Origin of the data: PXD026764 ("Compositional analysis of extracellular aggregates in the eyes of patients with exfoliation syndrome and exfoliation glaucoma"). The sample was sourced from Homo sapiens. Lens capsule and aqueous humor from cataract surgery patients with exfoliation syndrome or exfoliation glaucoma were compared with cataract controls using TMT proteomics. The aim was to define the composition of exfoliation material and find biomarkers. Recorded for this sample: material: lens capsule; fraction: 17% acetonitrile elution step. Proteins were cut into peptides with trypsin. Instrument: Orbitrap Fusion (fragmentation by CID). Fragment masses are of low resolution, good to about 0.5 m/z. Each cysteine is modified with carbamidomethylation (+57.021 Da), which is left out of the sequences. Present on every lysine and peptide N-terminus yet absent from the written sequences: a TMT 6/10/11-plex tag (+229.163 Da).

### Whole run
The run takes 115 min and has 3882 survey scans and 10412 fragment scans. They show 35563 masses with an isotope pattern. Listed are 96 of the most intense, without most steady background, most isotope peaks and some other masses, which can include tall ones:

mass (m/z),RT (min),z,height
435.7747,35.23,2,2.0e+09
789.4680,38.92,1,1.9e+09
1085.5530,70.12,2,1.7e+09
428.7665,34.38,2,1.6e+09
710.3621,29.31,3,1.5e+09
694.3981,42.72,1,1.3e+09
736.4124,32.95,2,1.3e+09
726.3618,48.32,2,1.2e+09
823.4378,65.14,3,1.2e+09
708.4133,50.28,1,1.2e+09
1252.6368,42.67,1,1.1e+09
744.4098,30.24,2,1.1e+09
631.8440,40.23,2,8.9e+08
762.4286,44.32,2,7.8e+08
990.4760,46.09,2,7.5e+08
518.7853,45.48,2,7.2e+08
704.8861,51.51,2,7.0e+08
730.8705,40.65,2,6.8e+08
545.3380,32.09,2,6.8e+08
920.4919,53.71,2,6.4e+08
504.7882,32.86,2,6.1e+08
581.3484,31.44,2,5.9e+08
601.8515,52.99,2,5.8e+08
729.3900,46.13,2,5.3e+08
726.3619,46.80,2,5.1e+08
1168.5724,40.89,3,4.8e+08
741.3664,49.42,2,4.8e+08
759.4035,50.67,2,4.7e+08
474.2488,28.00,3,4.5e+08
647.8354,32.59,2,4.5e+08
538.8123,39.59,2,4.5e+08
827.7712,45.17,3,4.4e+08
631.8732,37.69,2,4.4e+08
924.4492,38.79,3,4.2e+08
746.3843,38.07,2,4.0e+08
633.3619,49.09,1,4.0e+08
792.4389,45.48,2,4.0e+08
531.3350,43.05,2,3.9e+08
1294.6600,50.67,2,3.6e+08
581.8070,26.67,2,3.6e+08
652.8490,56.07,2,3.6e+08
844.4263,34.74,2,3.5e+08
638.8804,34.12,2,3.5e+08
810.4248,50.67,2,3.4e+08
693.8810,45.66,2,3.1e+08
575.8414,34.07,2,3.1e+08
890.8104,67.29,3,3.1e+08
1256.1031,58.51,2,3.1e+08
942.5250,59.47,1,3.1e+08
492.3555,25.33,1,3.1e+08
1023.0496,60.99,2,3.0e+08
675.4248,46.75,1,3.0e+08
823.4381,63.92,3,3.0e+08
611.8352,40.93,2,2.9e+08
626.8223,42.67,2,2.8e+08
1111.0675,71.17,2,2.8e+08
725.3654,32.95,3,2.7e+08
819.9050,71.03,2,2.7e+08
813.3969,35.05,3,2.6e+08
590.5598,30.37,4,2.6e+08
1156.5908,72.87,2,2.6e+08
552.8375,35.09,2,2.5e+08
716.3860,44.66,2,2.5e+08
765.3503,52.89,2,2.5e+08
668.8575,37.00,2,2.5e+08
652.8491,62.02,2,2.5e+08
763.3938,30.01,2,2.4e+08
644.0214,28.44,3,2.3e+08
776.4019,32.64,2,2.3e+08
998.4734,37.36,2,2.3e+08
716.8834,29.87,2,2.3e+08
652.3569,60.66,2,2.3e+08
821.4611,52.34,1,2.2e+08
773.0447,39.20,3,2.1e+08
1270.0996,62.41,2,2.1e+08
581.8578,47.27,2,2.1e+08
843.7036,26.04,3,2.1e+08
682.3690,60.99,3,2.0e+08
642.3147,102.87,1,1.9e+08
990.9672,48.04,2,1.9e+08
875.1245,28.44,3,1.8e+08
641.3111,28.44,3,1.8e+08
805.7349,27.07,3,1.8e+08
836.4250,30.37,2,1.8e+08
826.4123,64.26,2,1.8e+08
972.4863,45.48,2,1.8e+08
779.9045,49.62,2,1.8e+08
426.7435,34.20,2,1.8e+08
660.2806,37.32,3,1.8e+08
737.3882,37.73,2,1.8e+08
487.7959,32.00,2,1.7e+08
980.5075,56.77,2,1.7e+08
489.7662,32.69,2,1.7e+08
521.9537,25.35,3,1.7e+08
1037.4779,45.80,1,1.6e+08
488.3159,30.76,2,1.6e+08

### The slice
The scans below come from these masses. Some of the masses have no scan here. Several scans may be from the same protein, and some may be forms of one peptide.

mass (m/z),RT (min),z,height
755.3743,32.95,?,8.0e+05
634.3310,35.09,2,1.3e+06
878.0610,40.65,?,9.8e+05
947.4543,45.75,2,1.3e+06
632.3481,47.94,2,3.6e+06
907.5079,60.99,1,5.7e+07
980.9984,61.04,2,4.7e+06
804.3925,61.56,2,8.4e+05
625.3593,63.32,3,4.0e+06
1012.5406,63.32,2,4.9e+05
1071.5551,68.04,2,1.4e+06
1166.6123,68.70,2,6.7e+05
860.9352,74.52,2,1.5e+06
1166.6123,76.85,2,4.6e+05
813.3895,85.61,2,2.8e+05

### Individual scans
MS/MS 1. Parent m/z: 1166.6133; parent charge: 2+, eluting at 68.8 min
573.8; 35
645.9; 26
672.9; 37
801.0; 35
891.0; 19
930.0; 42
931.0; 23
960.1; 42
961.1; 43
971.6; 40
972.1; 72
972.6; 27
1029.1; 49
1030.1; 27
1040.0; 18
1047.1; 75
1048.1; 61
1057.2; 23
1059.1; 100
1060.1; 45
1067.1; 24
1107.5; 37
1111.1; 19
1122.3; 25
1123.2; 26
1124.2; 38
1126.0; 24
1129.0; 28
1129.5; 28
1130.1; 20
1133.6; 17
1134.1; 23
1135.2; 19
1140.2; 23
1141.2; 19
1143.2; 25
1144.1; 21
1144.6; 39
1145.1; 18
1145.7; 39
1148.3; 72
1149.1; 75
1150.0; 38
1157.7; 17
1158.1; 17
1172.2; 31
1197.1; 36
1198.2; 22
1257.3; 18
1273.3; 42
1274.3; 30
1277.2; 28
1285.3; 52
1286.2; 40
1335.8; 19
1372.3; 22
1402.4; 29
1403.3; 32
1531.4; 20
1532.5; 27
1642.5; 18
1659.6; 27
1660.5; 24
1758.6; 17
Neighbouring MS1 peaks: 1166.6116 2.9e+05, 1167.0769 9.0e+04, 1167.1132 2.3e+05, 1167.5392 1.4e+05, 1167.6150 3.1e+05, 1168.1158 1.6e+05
Candidate: SEQVQEELLSSQVTQELR
Conf.: 99%
Alternative assignments: none
Source protein: Apolipoprotein E (APOE, P02649)
What each peak is:
1059.1	b7
1047.1	y9
1048.1	y9 iso1
1285.3	b9
1060.1	b7 iso1
960.1	y8
1273.3	y11
930.0	b6
1286.2	b9 iso1
672.9	b4
801.0	b5
573.8	b3
1403.3	y12 iso1
1172.2	b8
1274.3	y11 iso1
1402.4	y12
1659.6	y14
645.9	y5
1143.2	y10-17
1660.5	y14 iso1
931.0	b6 iso1
1372.3	b10
1531.4	y13
1642.5	y14-17
1257.3	a9
1758.6	y15

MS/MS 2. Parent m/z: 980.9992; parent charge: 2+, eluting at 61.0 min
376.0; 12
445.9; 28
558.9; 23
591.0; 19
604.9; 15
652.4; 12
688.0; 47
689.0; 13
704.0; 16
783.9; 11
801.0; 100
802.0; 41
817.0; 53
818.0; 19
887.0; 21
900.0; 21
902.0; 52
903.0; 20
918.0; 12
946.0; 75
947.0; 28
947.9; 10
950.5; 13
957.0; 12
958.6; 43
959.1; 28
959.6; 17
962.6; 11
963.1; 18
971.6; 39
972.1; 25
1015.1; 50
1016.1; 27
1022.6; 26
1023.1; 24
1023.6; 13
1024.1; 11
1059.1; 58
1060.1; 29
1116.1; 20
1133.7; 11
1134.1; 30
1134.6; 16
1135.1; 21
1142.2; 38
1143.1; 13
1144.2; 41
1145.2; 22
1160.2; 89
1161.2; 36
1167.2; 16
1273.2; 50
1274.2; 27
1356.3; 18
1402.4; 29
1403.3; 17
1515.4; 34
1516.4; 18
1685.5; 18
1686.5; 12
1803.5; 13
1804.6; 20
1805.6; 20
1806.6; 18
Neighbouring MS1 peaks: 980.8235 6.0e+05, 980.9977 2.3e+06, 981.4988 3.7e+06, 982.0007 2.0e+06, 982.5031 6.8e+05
Candidate: SELEEQ[Deamidated]LTPVAEETR
Conf.: 99%
Alternative assignments: none
Source protein: Apolipoprotein E (APOE, P02649)
What each peak is:
801.0	y7
1160.2	b8
946.0	b6
1059.1	b7
817.0	b5
902.0	y8
1273.2	y11
1015.1	y9
688.0	b4
1144.2	y10
802.0	y7 iso1
971.6	p-18^2
1142.2	b8-18
1161.2	b8 iso1
1515.4	y13
1402.4	y12
1060.1	b7 iso1
445.9	b2
947.0	b6 iso1
1016.1	y9 iso1
1274.2	y11 iso1
558.9	b3
1145.2	y10 iso1
903.0	y8 iso1
818.0	b5 iso1
1516.4	y13 iso1
1356.3	b10
1685.5	b13
1403.3	y12 iso1
704.0	y6
604.9	y5
1143.1	b8-18 iso1
689.0	b4 iso1
1686.5	b13 iso1

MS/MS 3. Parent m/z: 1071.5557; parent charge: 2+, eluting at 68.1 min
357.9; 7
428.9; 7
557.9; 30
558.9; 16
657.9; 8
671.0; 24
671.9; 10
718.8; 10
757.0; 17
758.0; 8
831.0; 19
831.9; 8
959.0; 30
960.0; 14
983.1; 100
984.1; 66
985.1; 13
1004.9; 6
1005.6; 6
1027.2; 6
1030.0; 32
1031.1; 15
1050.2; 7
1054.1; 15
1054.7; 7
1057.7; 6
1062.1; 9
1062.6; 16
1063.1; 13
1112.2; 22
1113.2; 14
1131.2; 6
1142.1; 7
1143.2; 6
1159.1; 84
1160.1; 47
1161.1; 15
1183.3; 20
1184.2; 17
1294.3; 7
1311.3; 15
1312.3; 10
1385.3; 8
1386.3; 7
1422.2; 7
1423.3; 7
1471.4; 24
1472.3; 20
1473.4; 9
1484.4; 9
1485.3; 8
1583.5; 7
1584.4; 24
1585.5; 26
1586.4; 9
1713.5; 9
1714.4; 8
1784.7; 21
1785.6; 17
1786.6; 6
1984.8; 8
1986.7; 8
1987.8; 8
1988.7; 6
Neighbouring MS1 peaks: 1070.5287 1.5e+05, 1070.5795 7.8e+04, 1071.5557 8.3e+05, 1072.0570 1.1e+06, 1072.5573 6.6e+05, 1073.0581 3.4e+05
Candidate: QAELCQAEPEVVAELAR
Conf.: 99%
Alternative assignments: none
Source protein: Protein Wnt-6 (WNT6, Q9Y6F9)
What each peak is:
983.1	y9
1159.1	b8
984.1	y9 iso1
1160.1	b8 iso1
1030.0	b7
959.0	b6
557.9	b3
1585.5	y14 iso1
671.0	b4
1584.4	y14
1471.4	y13
1112.2	y10
1784.7	y16
1472.3	y13 iso1
1183.3	y11
831.0	b5
1785.6	y16 iso1
1184.2	y11 iso1
757.0	y7
558.9	y5
1311.3	y12
1031.1	b7 iso1
1113.2	y10 iso1
960.0	b6 iso1
1312.3	y12 iso1
671.9	b4 iso1
1062.1	p-18^2
1484.4	b11
1713.5	y15
1385.3	b10
831.9	b5 iso1
657.9	y6
758.0	y7 iso1
1714.4	y15 iso1
1485.3	b11 iso1
1386.3	b10 iso1
1294.3	y12-17
357.9	b1
1583.5	b12
428.9	b2
1142.1	b8-17
1131.2	a8

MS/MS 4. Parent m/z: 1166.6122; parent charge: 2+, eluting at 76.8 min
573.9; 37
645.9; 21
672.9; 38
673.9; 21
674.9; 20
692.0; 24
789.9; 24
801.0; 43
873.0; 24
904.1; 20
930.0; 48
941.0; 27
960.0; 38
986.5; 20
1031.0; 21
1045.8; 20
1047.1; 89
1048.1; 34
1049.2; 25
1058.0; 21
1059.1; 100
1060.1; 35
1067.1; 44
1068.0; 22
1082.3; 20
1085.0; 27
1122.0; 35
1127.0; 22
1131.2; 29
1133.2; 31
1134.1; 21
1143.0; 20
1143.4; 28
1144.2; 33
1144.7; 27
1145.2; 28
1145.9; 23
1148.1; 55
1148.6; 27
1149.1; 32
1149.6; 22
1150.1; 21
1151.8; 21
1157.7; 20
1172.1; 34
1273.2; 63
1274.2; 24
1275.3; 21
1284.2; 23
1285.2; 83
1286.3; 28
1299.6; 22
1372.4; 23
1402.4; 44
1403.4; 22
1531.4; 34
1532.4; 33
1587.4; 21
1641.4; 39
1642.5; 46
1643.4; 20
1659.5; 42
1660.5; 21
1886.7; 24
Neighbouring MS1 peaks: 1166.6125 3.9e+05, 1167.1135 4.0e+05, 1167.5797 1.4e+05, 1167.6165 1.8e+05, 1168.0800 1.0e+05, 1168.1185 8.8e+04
The same precursor as scan 1, but 8 min later. Recurring here: that scan's b10, y5, y8, y9, y11, y12, y13 and y14.
Candidate: SEQVQEELLSSQVTQELR
Conf.: 99%
Alternative assignments: none
Source protein: Apolipoprotein E (APOE, P02649)
What each peak is:
1059.1	b7
1047.1	y9
1285.2	b9
1273.2	y11
930.0	b6
1402.4	y12
801.0	b5
1659.5	y14
672.9	b4
960.0	y8
573.9	b3
1060.1	b7 iso1
1048.1	y9 iso1
1531.4	y13
1172.1	b8
1144.2	a8
1532.4	y13 iso1
1286.3	b9 iso1
1274.2	y11 iso1
1372.4	b10
1403.4	y12 iso1
1660.5	y14 iso1
645.9	y5
673.9	b4 iso1
1587.4	b12

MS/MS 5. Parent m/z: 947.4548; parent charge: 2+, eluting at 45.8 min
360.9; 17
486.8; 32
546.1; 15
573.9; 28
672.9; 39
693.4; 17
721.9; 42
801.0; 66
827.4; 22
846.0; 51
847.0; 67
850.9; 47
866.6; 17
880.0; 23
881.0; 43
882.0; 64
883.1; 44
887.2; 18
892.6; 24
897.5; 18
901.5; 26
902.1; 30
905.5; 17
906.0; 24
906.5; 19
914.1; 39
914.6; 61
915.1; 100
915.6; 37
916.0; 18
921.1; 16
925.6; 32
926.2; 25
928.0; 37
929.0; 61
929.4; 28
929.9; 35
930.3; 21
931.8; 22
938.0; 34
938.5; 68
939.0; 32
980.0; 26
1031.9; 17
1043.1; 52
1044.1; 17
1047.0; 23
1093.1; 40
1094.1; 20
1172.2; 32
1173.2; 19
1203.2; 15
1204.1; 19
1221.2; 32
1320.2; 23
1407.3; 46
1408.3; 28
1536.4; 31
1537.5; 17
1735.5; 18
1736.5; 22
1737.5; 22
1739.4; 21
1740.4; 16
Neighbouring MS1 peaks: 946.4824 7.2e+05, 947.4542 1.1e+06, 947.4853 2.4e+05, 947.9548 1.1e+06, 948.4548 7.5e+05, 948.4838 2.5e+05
Candidate: QESVQLEENCLCR
Conf.: 99%
Alternative assignments: none
Source protein: Protein Wnt-6 (WNT6, Q9Y6F9)
What each peak is:
938.5	p-18^2
801.0	b5
1043.1	b7
850.9	y6
1407.3	y11
721.9	y5
1093.1	y8
672.9	b4
914.1	b6
1172.2	b8
1221.2	y9
486.8	b2
1536.4	y12
573.9	b3
1408.3	y11 iso1
980.0	y7
1320.2	y10
1094.1	y8 iso1
1204.1	y9-17
1173.2	b8 iso1
1044.1	b7 iso1
1537.5	y12 iso1
1203.2	y9-18

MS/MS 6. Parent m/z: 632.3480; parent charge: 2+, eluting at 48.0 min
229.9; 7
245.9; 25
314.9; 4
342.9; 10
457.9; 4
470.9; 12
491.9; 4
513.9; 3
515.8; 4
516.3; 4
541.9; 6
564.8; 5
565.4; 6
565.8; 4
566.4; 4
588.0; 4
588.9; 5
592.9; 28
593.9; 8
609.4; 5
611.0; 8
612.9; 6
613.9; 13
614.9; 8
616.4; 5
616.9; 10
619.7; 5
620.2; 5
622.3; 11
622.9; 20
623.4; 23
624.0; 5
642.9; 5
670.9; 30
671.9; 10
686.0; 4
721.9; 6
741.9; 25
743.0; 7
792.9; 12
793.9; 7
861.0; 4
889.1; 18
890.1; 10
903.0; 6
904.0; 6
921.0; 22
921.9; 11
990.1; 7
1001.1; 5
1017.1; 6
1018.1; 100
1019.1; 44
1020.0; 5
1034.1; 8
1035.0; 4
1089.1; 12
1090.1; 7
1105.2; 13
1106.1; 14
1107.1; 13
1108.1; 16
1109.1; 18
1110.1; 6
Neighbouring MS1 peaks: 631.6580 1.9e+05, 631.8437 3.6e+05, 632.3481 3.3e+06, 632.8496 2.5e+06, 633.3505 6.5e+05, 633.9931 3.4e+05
Candidate: LQAEAFQ[Deamidated]AR
Conf.: 98%
Alternative assignments: none
Source protein: Apolipoprotein E (APOE, P02649)
What each peak is:
1018.1	b7
1019.1	b7 iso1
670.9	b4
592.9	y5
741.9	b5
245.9	y2
921.0	y8
622.9	p-18^2
889.1	b6
792.9	y7
1089.1	b8
470.9	b2
921.9	y8 iso1
342.9	b1
671.9	b4 iso1
890.1	b6 iso1
593.9	y5 iso1
743.0	b5 iso1
793.9	y7 iso1
1090.1	b8 iso1
990.1	a7
904.0	y8-17
721.9	y6
903.0	y8-18
541.9	b3
1001.1	b7-17
314.9	a1
513.9	a3

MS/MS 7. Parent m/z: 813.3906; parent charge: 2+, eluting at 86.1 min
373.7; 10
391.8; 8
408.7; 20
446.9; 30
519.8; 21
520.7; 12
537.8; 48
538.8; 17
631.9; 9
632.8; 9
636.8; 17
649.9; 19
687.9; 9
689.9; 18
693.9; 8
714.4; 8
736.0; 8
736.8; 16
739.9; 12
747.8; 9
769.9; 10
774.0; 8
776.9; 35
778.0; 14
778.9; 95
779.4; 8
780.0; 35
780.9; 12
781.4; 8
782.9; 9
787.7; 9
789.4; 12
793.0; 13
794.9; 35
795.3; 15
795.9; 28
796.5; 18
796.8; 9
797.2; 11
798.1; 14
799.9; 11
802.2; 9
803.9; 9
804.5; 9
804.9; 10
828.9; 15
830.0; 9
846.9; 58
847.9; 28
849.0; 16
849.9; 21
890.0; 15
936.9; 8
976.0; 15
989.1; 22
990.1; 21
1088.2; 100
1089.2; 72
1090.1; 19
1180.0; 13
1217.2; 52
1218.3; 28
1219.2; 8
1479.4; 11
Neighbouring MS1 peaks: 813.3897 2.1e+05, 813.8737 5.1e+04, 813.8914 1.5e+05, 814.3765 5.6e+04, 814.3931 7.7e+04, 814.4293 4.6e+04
Candidate: SWFEPLVEDM[Oxidation]Q
Conf.: 90%
Alternative assignments: none
Source protein: Apolipoprotein E (APOE, P02649)
What each peak is:
1088.2	b7
778.9	b4
1089.2	b7 iso1
846.9	y7
1217.2	b8
537.8	y4
847.9	y7 iso1
1218.3	b8 iso1
989.1	b6
519.8	y4-18
408.7	y3
649.9	b3
538.8	y4 iso1
636.8	y5
976.0	y8
1479.4	b10
631.9	b3-18

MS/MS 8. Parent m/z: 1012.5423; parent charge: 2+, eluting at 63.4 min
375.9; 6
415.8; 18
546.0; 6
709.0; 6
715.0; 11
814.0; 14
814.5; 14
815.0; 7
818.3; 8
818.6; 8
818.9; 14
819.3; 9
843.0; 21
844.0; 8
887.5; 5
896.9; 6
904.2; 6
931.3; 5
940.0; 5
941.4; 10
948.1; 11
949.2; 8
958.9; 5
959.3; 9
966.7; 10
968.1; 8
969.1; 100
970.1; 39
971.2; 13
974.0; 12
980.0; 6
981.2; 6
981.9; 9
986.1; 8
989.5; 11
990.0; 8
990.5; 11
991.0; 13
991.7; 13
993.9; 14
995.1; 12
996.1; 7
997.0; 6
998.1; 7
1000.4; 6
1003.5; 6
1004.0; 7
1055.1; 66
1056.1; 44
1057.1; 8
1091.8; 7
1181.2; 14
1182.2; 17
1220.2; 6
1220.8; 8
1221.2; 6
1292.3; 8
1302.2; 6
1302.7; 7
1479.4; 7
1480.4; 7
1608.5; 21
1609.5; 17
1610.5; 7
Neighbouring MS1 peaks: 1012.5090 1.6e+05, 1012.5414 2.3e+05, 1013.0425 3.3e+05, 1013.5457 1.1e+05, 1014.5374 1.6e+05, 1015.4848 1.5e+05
Candidate: ADEGIQPDPYYGLK
Conf.: 90%
Alternative assignments: none
Source protein: Cell migration-inducing and hyaluronan-binding protein (CEMIP, Q8WUJ3)
What each peak is:
969.1	y6
1055.1	b8
1056.1	b8 iso1
970.1	y6 iso1
843.0	b6
1608.5	y12
415.8	b2
1609.5	y12 iso1
1181.2	y8
715.0	b5
1292.3	y9-17
844.0	b6 iso1
1480.4	y11 iso1
1479.4	y11
709.0	y4
375.9	y1
546.0	y3

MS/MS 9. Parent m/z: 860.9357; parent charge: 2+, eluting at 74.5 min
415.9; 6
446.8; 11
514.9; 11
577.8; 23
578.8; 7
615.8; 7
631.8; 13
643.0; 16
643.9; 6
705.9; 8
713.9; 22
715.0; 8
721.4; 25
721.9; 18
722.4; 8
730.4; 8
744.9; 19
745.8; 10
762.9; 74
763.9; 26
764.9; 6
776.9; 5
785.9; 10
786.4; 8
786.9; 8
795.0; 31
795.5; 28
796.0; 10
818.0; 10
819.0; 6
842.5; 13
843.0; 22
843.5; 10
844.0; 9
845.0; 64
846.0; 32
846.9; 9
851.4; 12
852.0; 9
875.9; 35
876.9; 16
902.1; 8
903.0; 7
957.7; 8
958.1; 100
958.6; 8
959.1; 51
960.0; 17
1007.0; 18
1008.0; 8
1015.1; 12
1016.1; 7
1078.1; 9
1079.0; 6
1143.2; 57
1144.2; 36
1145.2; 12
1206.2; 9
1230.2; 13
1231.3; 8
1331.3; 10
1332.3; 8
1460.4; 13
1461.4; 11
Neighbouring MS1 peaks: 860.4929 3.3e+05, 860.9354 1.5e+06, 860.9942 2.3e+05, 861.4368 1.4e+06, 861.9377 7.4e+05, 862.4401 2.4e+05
Candidate: GEVQAMLGQSTEEL
Conf.: 99%
Alternative assignments: none
Source protein: Apolipoprotein E (APOE, P02649)
What each peak is:
958.1	b7
762.9	y7
845.0	b6
1143.2	b9
1144.2	b9 iso1
875.9	y8
846.0	b6 iso1
763.9	y7 iso1
577.8	y5
713.9	b5
1007.0	y9
643.0	b4
876.9	y8 iso1
1460.4	b12
1230.2	b10
1015.1	b8
514.9	b3
1461.4	b12 iso1
1331.3	b11
1078.1	y10
1206.2	y11
1008.0	y9 iso1
1231.3	b10 iso1
705.9	y6
715.0	b5 iso1
1332.3	b11 iso1
578.8	y5 iso1
1016.1	b8 iso1
1079.0	y10 iso1
643.9	b4 iso1
415.9	b2

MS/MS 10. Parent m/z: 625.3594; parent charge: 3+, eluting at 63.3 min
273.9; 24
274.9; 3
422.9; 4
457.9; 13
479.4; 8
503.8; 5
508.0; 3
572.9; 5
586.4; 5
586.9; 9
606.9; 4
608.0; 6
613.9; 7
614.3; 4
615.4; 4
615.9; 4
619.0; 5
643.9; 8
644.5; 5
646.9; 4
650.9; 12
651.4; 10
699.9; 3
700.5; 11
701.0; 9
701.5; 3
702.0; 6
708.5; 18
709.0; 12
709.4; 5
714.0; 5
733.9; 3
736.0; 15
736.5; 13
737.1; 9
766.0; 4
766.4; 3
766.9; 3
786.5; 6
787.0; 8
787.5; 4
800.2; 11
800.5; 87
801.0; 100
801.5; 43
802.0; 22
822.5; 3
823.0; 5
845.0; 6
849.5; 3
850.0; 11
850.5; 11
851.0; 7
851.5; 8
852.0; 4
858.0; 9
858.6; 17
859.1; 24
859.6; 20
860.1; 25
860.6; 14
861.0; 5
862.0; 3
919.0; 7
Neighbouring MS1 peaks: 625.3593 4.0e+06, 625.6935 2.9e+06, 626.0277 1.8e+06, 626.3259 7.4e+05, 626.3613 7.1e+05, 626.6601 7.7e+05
Candidate: LDEVKEQ[Deamidated]VAEVR
Conf.: 80%
Alternative assignments: none
Source protein: Apolipoprotein E (APOE, P02649), if the peptide is right
What each peak is:
801.0	b10^2
273.9	y2
708.5	y10^2
736.0	b9^2
457.9	b2
650.9	b7^2
850.5	b11^2
586.9	b3 or b6^2
701.0	b8^2
643.9	y9^2
572.9	y5

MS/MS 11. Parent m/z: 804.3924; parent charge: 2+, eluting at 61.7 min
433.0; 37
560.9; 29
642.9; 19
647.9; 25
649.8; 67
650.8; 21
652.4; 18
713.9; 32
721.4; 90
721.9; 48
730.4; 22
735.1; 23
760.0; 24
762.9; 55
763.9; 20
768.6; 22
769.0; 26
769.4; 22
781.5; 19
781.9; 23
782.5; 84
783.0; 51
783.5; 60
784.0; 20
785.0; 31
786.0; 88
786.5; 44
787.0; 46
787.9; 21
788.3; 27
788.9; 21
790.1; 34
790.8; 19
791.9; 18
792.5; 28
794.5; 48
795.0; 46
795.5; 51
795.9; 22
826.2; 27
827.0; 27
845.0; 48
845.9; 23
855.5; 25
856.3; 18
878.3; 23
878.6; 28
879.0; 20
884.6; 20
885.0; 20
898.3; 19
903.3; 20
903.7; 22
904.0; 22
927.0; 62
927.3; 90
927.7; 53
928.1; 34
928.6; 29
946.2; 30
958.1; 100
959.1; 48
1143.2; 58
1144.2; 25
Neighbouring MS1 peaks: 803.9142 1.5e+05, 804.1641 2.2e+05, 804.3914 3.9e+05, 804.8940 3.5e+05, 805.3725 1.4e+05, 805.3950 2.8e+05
Candidate: no reliable match

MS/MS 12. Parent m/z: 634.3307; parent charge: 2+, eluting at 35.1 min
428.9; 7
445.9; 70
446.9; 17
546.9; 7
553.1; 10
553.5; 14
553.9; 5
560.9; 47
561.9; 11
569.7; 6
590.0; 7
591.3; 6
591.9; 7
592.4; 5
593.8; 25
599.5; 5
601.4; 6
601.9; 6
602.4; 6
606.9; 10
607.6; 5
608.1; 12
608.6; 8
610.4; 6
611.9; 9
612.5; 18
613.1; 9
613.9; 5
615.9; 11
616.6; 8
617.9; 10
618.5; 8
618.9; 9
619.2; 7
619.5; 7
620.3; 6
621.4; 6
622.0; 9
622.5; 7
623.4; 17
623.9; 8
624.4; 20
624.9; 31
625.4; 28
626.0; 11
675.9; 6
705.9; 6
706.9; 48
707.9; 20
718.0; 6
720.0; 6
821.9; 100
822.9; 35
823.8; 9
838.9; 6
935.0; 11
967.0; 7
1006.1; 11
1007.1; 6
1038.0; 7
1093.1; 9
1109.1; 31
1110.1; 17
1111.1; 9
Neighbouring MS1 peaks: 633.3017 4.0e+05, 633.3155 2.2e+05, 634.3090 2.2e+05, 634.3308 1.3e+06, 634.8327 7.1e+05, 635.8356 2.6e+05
Candidate: AQYDDIASR
Conf.: 35%
Alternative assignments: none
What each peak is:
821.9	b5
445.9	y4
706.9	b4
560.9	y5
822.9	b5 iso1
624.9	p-18^2
707.9	b4 iso1
446.9	y4 iso1
935.0	b6
1006.1	b7
561.9	y5 iso1
1093.1	b8
591.9	b3
967.0	y8
675.9	y6
1007.1	b7 iso1
838.9	y7

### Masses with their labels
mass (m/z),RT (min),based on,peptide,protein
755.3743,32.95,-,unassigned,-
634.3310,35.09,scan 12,AQYDDIASR (only a guess),-
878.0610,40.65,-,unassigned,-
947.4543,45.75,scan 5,QESVQLEENCLCR,WNT6
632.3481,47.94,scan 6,LQAEAFQ[Deamidated]AR,APOE
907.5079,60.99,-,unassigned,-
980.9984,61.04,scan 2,SELEEQ[Deamidated]LTPVAEETR,APOE
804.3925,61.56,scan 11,unassigned,-
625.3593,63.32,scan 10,LDEVKEQ[Deamidated]VAEVR (uncertain),"APOE, if the peptide is right"
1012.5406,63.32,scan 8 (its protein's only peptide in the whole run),ADEGIQPDPYYGLK,CEMIP (rests on one peptide)
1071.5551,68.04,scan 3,QAELCQAEPEVVAELAR,WNT6
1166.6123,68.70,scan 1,SEQVQEELLSSQVTQELR,APOE
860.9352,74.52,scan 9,GEVQAMLGQSTEEL,APOE
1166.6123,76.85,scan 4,SEQVQEELLSSQVTQELR,APOE
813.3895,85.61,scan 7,SWFEPLVEDM[Oxidation]Q,APOE

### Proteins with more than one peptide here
- Scans 1, 2, 4, 6, 7 and 9: 5 peptides of Apolipoprotein E (APOE, P02649). These scans cover residues 62-79, 94-108, 138-151, 270-278 and 281-291 of its 317 residues. Scan 10 may belong here too.
- Scans 3 and 5: 2 peptides of Protein Wnt-6 (WNT6, Q9Y6F9). These scans cover residues 51-67 and 331-343 of its 365 residues.